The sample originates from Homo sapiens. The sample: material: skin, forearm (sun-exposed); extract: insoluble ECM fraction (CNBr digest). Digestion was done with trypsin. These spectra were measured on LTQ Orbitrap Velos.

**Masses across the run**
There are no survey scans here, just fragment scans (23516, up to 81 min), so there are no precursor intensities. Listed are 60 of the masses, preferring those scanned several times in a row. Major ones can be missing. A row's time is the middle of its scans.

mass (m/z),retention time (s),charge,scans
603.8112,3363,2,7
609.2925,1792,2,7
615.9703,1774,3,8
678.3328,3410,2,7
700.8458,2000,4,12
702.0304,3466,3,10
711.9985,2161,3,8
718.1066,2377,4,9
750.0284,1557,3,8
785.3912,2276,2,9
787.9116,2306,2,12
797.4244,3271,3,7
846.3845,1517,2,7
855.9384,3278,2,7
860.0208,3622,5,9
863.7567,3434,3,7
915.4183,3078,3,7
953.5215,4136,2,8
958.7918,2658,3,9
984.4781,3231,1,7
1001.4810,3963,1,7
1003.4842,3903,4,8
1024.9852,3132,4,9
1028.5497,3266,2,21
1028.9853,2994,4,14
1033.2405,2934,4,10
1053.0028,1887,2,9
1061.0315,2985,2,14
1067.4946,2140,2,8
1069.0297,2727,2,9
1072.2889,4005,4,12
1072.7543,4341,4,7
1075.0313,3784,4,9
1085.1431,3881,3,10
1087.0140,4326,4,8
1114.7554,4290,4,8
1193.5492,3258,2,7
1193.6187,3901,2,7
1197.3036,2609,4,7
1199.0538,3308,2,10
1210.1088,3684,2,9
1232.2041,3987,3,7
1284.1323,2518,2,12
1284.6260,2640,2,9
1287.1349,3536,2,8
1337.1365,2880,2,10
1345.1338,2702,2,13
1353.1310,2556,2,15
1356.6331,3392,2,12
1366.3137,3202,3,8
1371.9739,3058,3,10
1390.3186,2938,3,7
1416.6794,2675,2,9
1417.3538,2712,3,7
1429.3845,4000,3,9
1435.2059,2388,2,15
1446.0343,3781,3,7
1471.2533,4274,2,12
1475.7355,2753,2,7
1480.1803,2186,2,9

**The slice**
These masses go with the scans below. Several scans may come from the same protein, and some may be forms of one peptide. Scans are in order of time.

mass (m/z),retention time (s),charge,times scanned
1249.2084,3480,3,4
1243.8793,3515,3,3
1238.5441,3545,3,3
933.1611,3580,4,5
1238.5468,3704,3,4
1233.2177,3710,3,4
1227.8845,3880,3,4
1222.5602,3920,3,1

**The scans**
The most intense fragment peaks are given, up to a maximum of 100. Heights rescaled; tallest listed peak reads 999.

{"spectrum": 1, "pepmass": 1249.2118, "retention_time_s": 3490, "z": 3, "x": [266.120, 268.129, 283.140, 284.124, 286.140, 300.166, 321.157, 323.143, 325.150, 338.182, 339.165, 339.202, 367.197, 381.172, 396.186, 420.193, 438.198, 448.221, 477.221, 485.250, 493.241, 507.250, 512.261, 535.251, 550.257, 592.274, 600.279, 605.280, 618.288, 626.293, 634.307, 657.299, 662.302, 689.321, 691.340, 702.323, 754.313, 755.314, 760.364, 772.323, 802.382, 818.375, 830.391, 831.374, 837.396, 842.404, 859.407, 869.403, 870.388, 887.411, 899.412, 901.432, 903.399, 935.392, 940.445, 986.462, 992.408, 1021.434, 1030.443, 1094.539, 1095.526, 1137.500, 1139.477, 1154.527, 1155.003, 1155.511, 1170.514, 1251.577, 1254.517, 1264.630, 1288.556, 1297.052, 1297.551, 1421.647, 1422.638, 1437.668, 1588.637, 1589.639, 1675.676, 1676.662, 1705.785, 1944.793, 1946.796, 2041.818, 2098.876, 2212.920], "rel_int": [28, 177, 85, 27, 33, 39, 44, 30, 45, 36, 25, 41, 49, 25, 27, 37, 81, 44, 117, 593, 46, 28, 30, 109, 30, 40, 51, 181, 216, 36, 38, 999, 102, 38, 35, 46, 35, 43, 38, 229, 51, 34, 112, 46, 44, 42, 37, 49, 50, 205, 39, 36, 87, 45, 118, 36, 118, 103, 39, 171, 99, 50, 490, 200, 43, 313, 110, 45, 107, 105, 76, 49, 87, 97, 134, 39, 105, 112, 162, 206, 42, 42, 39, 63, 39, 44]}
Peptide call: GPQGHQGPAGPP[+15.9949]GP[+15.9949]P[+15.9949]GP[+15.9949]PGPP[+15.9949]GVSGGGYDFGYDGDFYR
Confidence: 20%
Runners-up: GPQGHQGPAGP[+15.9949]P[+15.9949]GPP[+15.9949]GP[+15.9949]PGPP[+15.9949]GVSGGGYDFGYDGDFYR - 15%; GPQGHQGPAGPP[+15.9949]GP[+15.9949]PGP[+15.9949]P[+15.9949]GPP[+15.9949]GVSGGGYDFGYDGDFYR - 15%; GPQGHQGPAGP[+15.9949]P[+15.9949]GPPGP[+15.9949]P[+15.9949]GPP[+15.9949]GVSGGGYDFGYDGDFYR - 10%; something unlisted - 40%
Too few site-determining ions to place the modification firmly.
Ion assignments under the best match: GPP[+15.9949] internal at 268.129, b3 at 283.140, P[+15.9949]GP[+15.9949] internal at 284.124, y2-NH3 at 321.157, b7-NH3^2 at 323.143, GPP[+15.9949]G internal at 325.150, y2 at 338.182, AGPP[+15.9949] internal at 339.165, PP[+15.9949]GV internal at 367.197, P[+15.9949]GP[+15.9949]PG internal at 438.198, b5 at 477.221, y3 at 485.250, PAGPP[+15.9949]G internal at 493.241, P[+15.9949]GP[+15.9949]PGP internal at 535.251, y4 at 600.279, b6 at 605.280, a7 at 634.307, y5 at 657.299, b7 at 662.302, y6-H2O at 754.313, y6-NH3 at 755.314, y6 at 772.323, b9 at 830.391, b10-H2O at 869.403, b10-NH3 at 870.388, b10 at 887.411, b20^2 at 901.432, y7 at 935.392, b22^2 at 986.462, y8 at 992.408, y19^2 at 1021.434, b13-NH3 at 1137.500, y9 at 1139.477, b13 at 1154.527, y22^2 at 1155.003, y10 at 1254.517, b16 at 1437.668, y14 at 1588.637, y14 iso1 at 1589.639, y15 at 1675.676, y18 at 1944.793, y20 at 2098.876

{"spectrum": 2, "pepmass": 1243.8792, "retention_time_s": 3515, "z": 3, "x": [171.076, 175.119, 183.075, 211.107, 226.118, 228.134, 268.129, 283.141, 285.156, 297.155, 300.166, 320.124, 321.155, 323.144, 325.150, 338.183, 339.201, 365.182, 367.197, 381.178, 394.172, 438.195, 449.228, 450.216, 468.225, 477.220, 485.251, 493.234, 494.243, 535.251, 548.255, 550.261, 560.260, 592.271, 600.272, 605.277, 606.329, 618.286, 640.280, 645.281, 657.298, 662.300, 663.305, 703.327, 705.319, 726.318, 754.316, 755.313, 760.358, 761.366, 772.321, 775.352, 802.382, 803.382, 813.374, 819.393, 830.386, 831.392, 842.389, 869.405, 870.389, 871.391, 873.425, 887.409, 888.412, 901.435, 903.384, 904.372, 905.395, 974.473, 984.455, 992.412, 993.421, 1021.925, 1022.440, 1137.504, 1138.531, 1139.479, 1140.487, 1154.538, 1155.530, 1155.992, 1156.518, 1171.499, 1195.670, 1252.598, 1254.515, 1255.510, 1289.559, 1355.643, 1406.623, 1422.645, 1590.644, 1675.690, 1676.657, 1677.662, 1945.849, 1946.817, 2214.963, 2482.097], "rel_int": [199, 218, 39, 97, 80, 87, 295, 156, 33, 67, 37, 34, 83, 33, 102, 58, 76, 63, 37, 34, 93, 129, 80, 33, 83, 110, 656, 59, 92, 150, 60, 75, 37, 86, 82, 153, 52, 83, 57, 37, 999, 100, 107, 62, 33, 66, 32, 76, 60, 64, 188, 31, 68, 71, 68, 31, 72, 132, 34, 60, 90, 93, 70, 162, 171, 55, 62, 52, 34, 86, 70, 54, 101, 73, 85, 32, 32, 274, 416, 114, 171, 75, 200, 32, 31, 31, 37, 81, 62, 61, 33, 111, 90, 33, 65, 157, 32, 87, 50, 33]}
Peptide call: GPQGHQGPAGPP[+15.9949]GPP[+15.9949]GPPGP[+15.9949]P[+15.9949]GVSGGGYDFGYDGDFYR
Confidence: 10%
Runners-up: GPQGHQGPAGPP[+15.9949]GP[+15.9949]P[+15.9949]GPPGPP[+15.9949]GVSGGGYDFGYDGDFYR - 10%; GPQGHQGPAGPP[+15.9949]GPP[+15.9949]GPP[+15.9949]GP[+15.9949]PGVSGGGYDFGYDGDFYR - 10%; GPQGHQGPAGPP[+15.9949]GP[+15.9949]P[+15.9949]GPP[+15.9949]GPPGVSGGGYDFGYDGDFYR - 10%; something unlisted - 60%
Too few site-determining ions to place the modification firmly.
Ion assignments under the best match: P[+15.9949]G internal at 171.076, y1 at 175.119, PP[+15.9949] internal at 211.107, PQ internal at 226.118, GPP[+15.9949] internal at 268.129, b3 at 283.141, DFG internal at 320.124, y2-NH3 at 321.155, b7-NH3^2 at 323.144, GPP[+15.9949]G internal at 325.150, y2 at 338.183, PP[+15.9949]GP internal at 365.182, P[+15.9949]GPP[+15.9949] internal at 381.178, P[+15.9949]GPP[+15.9949]G internal at 438.195, a5 at 449.228, y3-NH3 at 468.225, b5 at 477.220, y3 at 485.251, PP[+15.9949]GPP[+15.9949]G internal at 535.251, PQGHQ internal at 548.255, y4 at 600.272, b6 at 605.277, y5-NH3 at 640.280, b7-NH3 at 645.281, y5 at 657.298, b7 at 662.300, y6-H2O at 754.316, y6-NH3 at 755.313, y6 at 772.321, b9-NH3 at 813.374, b9 at 830.386, b10-H2O at 869.405, b10-NH3 at 870.389, b10-NH3 iso1 at 871.391, b10 at 887.409, b10 iso1 at 888.412, b11 at 984.455, y8 at 992.412, b13-NH3 at 1137.504, y9 at 1139.479, b13 at 1154.538, y10 at 1254.515, y15 at 1675.690

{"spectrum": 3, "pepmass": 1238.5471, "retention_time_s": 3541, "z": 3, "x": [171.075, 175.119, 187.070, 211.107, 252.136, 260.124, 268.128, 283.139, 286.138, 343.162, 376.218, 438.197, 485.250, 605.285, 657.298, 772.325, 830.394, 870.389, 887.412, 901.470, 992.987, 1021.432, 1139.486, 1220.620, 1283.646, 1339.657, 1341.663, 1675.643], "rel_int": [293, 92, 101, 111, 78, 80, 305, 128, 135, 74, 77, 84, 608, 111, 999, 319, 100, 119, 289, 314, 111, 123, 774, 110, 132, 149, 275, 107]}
Peptide call: GPQGHQGPAGPP[+15.9949]GPP[+15.9949]GPPGP[+15.9949]PGVSGGGYDFGYDGDFYR
Confidence: 10%
Runners-up: GPQGHQGPAGP[+15.9949]P[+15.9949]GPPGPPGPP[+15.9949]GVSGGGYDFGYDGDFYR - 10%; GPQGHQGPAGPP[+15.9949]GPPGPP[+15.9949]GP[+15.9949]PGVSGGGYDFGYDGDFYR - 10%; something unlisted - 70%
Too few site-determining ions to place the modification firmly.
Ion assignments under the best match: P[+15.9949]G internal at 171.075, y1 at 175.119, PP[+15.9949] internal at 211.107, GPP internal at 252.136, GPP[+15.9949] internal at 268.128, b3 at 283.139, P[+15.9949]GPP[+15.9949]G internal at 438.197, y3 at 485.250, b6 at 605.285, y5 at 657.298, y6 at 772.325, b9 at 830.394, b10-NH3 at 870.389, b10 at 887.412, y19^2 at 1021.432, y9 at 1139.486

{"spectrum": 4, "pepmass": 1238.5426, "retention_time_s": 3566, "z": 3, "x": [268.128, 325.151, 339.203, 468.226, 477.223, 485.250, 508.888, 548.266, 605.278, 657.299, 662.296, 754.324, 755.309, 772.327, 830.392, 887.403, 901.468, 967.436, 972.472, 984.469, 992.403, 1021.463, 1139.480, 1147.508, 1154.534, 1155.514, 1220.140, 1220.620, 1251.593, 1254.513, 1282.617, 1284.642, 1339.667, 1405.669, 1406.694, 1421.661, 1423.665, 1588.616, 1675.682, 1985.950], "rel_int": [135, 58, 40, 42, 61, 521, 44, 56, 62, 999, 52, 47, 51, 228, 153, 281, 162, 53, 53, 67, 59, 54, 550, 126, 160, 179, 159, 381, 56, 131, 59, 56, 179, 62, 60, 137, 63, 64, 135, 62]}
Peptide call: GPQGHQGPAGPP[+15.9949]GPP[+15.9949]GPP[+15.9949]GPPGVSGGGYDFGYDGDFYR
Confidence: 20%
Runners-up: GPQGHQGPAGPP[+15.9949]GPP[+15.9949]GPPGPP[+15.9949]GVSGGGYDFGYDGDFYR - 20%; something unlisted - 60%
Too few site-determining ions to place the modification firmly.
Ion assignments under the best match: GPP[+15.9949] internal at 268.128, GPP[+15.9949]G internal at 325.151, y3-NH3 at 468.226, b5 at 477.223, y3 at 485.250, b6 at 605.278, y5 at 657.299, b7 at 662.296, y6-H2O at 754.324, y6-NH3 at 755.309, y6 at 772.327, b9 at 830.392, b10 at 887.403, b11-NH3 at 967.436, b11 at 984.469, y8 at 992.403, y9 at 1139.480, b13 at 1154.534, b14 at 1251.593, y10 at 1254.513, b16 at 1421.661, y14 at 1588.616, y15 at 1675.682

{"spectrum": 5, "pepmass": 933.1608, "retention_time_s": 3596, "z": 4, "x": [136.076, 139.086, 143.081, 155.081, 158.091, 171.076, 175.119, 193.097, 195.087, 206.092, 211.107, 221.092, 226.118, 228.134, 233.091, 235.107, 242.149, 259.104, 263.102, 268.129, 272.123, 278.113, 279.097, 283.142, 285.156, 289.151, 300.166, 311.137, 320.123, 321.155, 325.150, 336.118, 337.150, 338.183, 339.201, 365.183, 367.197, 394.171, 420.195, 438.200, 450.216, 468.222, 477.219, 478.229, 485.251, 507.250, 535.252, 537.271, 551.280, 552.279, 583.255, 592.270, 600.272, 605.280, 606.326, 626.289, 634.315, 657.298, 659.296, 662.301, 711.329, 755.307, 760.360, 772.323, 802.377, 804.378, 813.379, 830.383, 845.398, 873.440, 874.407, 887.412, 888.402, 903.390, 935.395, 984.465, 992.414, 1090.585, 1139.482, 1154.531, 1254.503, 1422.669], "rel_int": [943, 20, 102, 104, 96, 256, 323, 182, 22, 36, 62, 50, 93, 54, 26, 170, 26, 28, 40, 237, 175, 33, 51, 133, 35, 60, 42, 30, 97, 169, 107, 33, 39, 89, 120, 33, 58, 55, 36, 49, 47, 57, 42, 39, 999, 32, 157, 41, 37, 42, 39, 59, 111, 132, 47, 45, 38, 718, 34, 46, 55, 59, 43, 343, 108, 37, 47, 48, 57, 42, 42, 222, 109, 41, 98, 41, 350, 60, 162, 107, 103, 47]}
Peptide call: GPQGHQGPAGPP[+15.9949]GPP[+15.9949]GPP[+15.9949]GPP[+15.9949]GVSGGGYDFGYDGDFYR
Confidence: 60%
Runners-up: something unlisted - 40%
Ion assignments: imm Y at 136.076, P[+15.9949]G-CO internal at 143.081, b2 at 155.081, y1-NH3 at 158.091, P[+15.9949]G internal at 171.076, y1 at 175.119, GY-CO internal at 193.097, GH internal at 195.087, PP[+15.9949] internal at 211.107, GY internal at 221.092, PQ internal at 226.118, DF-CO internal at 235.107, SGGG internal at 259.104, DF internal at 263.102, GPP[+15.9949] internal at 268.129, GGY internal at 278.113, YD internal at 279.097, b3 at 283.142, FY internal at 311.137, DFG internal at 320.123, y2-NH3 at 321.155, GPP[+15.9949]G internal at 325.150, GYD internal at 336.118, y2 at 338.183, PP[+15.9949]GP internal at 365.183, PP[+15.9949]GV internal at 367.197, P[+15.9949]GPP[+15.9949]G internal at 438.200, y3-NH3 at 468.222, b5 at 477.219, PP[+15.9949]GPP[+15.9949] internal at 478.229, y3 at 485.251, PP[+15.9949]GPP[+15.9949]G internal at 535.252, y4-NH3 at 583.255, y4 at 600.272, b6 at 605.280, b14^2 at 626.289, y5 at 657.298, b7 at 662.301, b16^2 at 711.329, y6-NH3 at 755.307, y6 at 772.323, b9 at 830.383, b10 at 887.412, y7 at 935.395, b11 at 984.465, y8 at 992.414, y9 at 1139.482, b13 at 1154.531, y10 at 1254.503

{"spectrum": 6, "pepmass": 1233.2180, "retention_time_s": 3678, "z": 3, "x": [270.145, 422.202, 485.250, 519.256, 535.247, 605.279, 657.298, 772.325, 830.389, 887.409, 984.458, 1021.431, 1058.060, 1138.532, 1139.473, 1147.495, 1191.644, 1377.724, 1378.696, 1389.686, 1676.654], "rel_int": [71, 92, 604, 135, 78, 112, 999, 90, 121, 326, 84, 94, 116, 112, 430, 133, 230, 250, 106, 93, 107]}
Peptide call: GPQGHQGPAGPPGPPGPP[+15.9949]GPP[+15.9949]GVSGGGYDFGYDGDFYR
Confidence: 20%
Runners-up: GPQGHQGPAGPPGPP[+15.9949]GPPGPP[+15.9949]GVSGGGYDFGYDGDFYR - 10%; something unlisted - 70%
Too few site-determining ions to place the modification firmly.
Ion assignments under the best match: P[+15.9949]GV internal at 270.145, PGPP[+15.9949]G internal at 422.202, y3 at 485.250, PPGPP[+15.9949]G internal at 519.256, PP[+15.9949]GPP[+15.9949]G internal at 535.247, b6 at 605.279, y5 at 657.298, y6 at 772.325, b9 at 830.389, b10 at 887.409, b11 at 984.458, y19^2 at 1021.431, b13 at 1138.532, y9 at 1139.473

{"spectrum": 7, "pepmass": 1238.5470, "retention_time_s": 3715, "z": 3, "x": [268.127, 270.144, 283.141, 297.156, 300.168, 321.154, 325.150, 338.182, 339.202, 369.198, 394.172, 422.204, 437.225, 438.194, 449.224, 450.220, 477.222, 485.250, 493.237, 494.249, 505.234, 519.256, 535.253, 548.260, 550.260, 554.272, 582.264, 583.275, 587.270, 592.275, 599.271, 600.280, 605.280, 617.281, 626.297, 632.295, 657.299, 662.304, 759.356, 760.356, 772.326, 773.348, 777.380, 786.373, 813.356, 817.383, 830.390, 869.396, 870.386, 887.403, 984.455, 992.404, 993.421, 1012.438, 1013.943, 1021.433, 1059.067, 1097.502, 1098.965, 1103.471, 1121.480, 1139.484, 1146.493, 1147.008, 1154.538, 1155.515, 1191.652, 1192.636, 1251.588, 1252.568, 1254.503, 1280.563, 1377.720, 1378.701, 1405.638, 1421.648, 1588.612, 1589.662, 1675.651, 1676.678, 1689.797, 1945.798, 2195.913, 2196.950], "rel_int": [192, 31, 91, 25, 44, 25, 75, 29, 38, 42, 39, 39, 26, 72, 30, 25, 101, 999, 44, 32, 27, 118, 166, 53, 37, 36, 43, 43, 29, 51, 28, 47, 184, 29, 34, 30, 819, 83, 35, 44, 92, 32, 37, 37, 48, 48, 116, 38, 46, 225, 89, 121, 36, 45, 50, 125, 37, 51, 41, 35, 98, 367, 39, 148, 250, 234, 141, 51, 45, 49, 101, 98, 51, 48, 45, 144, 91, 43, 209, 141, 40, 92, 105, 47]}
Peptide call: GPQGHQGPAGPP[+15.9949]GPP[+15.9949]GPPGPP[+15.9949]GVSGGGYDFGYDGDFYR
Confidence: 65%
Runners-up: something unlisted - 35%
Ion assignments: P[+15.9949]GV internal at 270.144, b3 at 283.141, y2-NH3 at 321.154, GPP[+15.9949]G internal at 325.150, y2 at 338.182, P[+15.9949]GPPG internal at 422.204, a5 at 449.224, b5 at 477.222, y3 at 485.250, PAGPP[+15.9949]G internal at 493.237, PP[+15.9949]GPPG internal at 519.256, PP[+15.9949]GPP[+15.9949]G internal at 535.253, PQGHQ internal at 548.260, y4-H2O at 582.264, b6-H2O at 587.270, y4 at 600.280, b6 at 605.280, b14-H2O^2 at 617.281, b14^2 at 626.297, y5 at 657.299, b7 at 662.304, b8 at 759.356, y6 at 772.326, b9-NH3 at 813.356, b9 at 830.390, b10-H2O at 869.396, b10-NH3 at 870.386, b10 at 887.403, b11 at 984.455, y8 at 992.404, y19-H2O^2 at 1012.438, y19^2 at 1021.433, b12 at 1097.502, y9-H2O at 1121.480, y9 at 1139.484, y22^2 at 1147.008, b13 at 1154.538, b14 at 1251.588, y10 at 1254.503, y25^2 at 1280.563, b16 at 1421.648, y14 at 1588.612, y15 at 1675.651, y21 at 2195.913

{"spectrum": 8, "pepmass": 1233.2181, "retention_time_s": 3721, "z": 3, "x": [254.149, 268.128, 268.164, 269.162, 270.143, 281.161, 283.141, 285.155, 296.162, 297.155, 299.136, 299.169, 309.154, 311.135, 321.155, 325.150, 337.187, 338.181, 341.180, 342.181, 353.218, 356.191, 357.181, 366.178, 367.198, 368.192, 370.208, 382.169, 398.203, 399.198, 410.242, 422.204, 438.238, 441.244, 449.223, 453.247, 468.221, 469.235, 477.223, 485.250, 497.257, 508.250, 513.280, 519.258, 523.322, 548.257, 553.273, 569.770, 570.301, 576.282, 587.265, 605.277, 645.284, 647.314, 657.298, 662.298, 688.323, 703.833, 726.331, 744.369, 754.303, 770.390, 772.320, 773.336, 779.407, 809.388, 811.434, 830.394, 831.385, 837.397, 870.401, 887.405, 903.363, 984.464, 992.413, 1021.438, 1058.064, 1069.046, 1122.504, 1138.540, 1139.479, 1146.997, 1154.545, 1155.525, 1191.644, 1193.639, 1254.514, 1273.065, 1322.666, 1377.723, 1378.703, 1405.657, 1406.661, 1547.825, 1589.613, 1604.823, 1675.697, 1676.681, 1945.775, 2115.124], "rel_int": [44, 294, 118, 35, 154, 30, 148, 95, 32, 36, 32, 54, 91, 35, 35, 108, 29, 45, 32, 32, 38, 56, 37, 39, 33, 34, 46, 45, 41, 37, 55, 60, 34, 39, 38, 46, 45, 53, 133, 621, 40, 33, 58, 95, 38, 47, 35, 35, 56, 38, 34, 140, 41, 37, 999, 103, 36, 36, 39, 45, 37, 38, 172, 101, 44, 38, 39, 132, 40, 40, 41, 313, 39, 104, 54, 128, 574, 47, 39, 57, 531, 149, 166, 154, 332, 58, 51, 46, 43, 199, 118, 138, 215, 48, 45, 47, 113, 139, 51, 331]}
Peptide call: GPQGHQGPAGPPGPP[+15.9949]GPPGPP[+15.9949]GVSGGGYDFGYDGDFYR
Confidence: 25%
Runners-up: something unlisted - 75%
Ion assignments: GPP[+15.9949] internal at 268.128, P[+15.9949]GV internal at 270.143, b3 at 283.141, GPPG internal at 309.154, y2-NH3 at 321.155, GPP[+15.9949]G internal at 325.150, y2 at 338.181, PP[+15.9949]GV internal at 367.198, PGPP[+15.9949]G internal at 422.204, a5 at 449.223, y3-NH3 at 468.221, b5 at 477.223, y3 at 485.250, PPGPP[+15.9949]G internal at 519.258, PQGHQ internal at 548.257, b13^2 at 569.770, b6-H2O at 587.265, b6 at 605.277, b7-NH3 at 645.284, y5 at 657.298, b7 at 662.298, y6-H2O at 754.303, y6 at 772.320, b9 at 830.394, b10-NH3 at 870.401, b10 at 887.405, b11 at 984.464, y8 at 992.413, y19^2 at 1021.438, b13 at 1138.540, y9 at 1139.479, y22^2 at 1146.997, y10 at 1254.514, b16 at 1405.657, b16 iso1 at 1406.661

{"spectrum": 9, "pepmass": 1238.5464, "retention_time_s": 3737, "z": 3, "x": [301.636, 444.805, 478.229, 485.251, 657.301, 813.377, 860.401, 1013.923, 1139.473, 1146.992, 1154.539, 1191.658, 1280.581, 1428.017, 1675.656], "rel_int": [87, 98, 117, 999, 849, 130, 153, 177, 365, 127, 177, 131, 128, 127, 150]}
Peptide call: GPQGHQGPAGPP[+15.9949]GP[+15.9949]PGP[+15.9949]PGPPGVSGGGYDFGYDGDFYR
Confidence: 5%
Runners-up: GP[+15.9949]QGHQGPAGPPGPP[+15.9949]GP[+15.9949]PGPPGVSGGGYDFGYDGDFYR - 5%; GP[+15.9949]QGHQGPAGPPGP[+15.9949]PGPP[+15.9949]GPPGVSGGGYDFGYDGDFYR - 5%; GP[+15.9949]QGHQGPAGPPGP[+15.9949]PGPPGPP[+15.9949]GVSGGGYDFGYDGDFYR - 5%; something unlisted - 80%
Too few site-determining ions to place the modification firmly.
Ion assignments under the best match: PP[+15.9949]GP[+15.9949]P internal at 478.229, y3 at 485.251, y5 at 657.301, b9-NH3 at 813.377, y9 at 1139.473, y22^2 at 1146.992, b13 at 1154.539, y25^2 at 1280.581, y15 at 1675.656

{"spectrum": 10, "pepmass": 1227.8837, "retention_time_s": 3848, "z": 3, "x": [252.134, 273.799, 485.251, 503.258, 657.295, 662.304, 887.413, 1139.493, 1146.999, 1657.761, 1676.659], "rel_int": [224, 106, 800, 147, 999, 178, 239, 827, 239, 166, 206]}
Peptide call: GPQGHQGPAGPPGPPGPP[+15.9949]GPPGVSGGGYDFGYDGDFYR
Confidence: 15%
Runners-up: GPQGHQGPAGPPGPPGPPGPP[+15.9949]GVSGGGYDFGYDGDFYR - 15%; something unlisted - 70%
Too few site-determining ions to place the modification firmly.
Ion assignments under the best match: GPP internal at 252.134, y3 at 485.251, y5 at 657.295, b7 at 662.304, b10 at 887.413, y9 at 1139.493, y22^2 at 1146.999

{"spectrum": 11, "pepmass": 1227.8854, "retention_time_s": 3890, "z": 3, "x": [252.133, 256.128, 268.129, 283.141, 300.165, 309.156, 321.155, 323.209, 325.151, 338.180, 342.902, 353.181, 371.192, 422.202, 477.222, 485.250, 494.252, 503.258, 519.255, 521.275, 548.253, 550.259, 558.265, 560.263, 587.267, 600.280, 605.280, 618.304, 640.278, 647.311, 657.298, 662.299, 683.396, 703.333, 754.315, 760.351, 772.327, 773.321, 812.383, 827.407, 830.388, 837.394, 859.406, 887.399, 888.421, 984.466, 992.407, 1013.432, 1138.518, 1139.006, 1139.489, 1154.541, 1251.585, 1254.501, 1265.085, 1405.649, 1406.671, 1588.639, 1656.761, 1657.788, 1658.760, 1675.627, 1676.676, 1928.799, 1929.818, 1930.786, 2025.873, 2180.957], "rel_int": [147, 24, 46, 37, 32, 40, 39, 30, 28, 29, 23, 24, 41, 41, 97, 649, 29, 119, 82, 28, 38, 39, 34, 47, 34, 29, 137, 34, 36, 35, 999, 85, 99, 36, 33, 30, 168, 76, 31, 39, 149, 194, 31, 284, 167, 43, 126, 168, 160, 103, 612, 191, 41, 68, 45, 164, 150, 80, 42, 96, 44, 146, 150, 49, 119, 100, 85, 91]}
Peptide call: GPQGHQGPAGPP[+15.9949]GPPGPPGPPGVSGGGYDFGYDGDFYR
Confidence: 65%
Runners-up: GPQGHQGPAGPPGPP[+15.9949]GPPGPPGVSGGGYDFGYDGDFYR - 5%; something unlisted - 30%
Too few site-determining ions to place the modification firmly.
Ion assignments under the best match: GPP internal at 252.133, GPP[+15.9949] internal at 268.129, b3 at 283.141, GPPG internal at 309.156, y2-NH3 at 321.155, GPP[+15.9949]G internal at 325.151, y2 at 338.180, P[+15.9949]GPPG internal at 422.202, b5 at 477.222, y3 at 485.250, PPGPPG internal at 503.258, PP[+15.9949]GPPG internal at 519.255, PQGHQ internal at 548.253, b6-H2O at 587.267, y4 at 600.280, b6 at 605.280, y5-NH3 at 640.278, y5 at 657.298, b7 at 662.299, b16^2 at 703.333, y6-H2O at 754.315, y6 at 772.327, b9-H2O at 812.383, b9 at 830.388, b10 at 887.399, b11 at 984.466, y8 at 992.407, y19^2 at 1013.432, y22^2 at 1139.006, y9 at 1139.489, b13 at 1154.541, b14 at 1251.585, y10 at 1254.501, b16 at 1405.649, y14 at 1588.639, b19 at 1656.761, y18 at 1928.799, y19 at 2025.873

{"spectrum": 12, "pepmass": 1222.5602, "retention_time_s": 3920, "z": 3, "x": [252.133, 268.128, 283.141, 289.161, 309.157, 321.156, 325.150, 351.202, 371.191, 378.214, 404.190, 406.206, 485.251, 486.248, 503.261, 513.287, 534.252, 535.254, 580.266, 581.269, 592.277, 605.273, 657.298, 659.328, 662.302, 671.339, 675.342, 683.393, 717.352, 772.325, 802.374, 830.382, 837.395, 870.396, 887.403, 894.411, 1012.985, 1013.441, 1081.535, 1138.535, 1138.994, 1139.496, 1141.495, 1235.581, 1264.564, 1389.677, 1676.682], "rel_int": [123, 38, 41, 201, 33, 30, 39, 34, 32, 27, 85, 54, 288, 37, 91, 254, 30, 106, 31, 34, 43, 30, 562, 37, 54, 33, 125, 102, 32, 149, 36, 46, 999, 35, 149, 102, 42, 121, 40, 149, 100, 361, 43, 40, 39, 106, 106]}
Peptide call: GPQGHQGPAGPPGPPGPPGPPGVSGGGYDFGYDGDFYR
Confidence: 90%
Ion assignments: GPP internal at 252.133, b3 at 283.141, GPPG internal at 309.157, y2-NH3 at 321.156, PPGV internal at 351.202, PGPPG internal at 406.206, y3 at 485.251, PPGPPG internal at 503.261, b6 at 605.273, y5 at 657.298, b7 at 662.302, y6 at 772.325, b9 at 830.382, b10-NH3 at 870.396, b10 at 887.403, y19^2 at 1013.441, b12 at 1081.535, b13 at 1138.535, y22^2 at 1138.994, y9 at 1139.496, b14 at 1235.581, y25^2 at 1264.564, b16 at 1389.677

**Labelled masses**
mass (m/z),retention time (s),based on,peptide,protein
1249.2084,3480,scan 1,GPQGHQGPAGPP[+15.9949]GP[+15.9949]P[+15.9949]GP[+15.9949]PGPP[+15.9949]GVSGGGYDFGYDGDFYR (only a guess),"COL1A2, if the peptide is right"
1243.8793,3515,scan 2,GPQGHQGPAGPP[+15.9949]GPP[+15.9949]GPPGP[+15.9949]P[+15.9949]GVSGGGYDFGYDGDFYR (only a guess),"COL1A2, if the peptide is right"
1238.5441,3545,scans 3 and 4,GPQGHQGPAGPP[+15.9949]GPP[+15.9949]GPP[+15.9949]GPPGVSGGGYDFGYDGDFYR (only a guess),"COL1A2, if the peptide is right"
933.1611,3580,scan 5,GPQGHQGPAGPP[+15.9949]GPP[+15.9949]GPP[+15.9949]GPP[+15.9949]GVSGGGYDFGYDGDFYR (uncertain),"COL1A2, if the peptide is right"
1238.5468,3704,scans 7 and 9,GPQGHQGPAGPP[+15.9949]GPP[+15.9949]GPPGPP[+15.9949]GVSGGGYDFGYDGDFYR (uncertain),"COL1A2, if the peptide is right"
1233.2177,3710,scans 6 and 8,GPQGHQGPAGPPGPP[+15.9949]GPPGPP[+15.9949]GVSGGGYDFGYDGDFYR (only a guess),"COL1A2, if the peptide is right"
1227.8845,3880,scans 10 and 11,GPQGHQGPAGPP[+15.9949]GPPGPPGPPGVSGGGYDFGYDGDFYR (uncertain),"COL1A2, if the peptide is right"
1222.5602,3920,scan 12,GPQGHQGPAGPPGPPGPPGPPGVSGGGYDFGYDGDFYR,COL1A2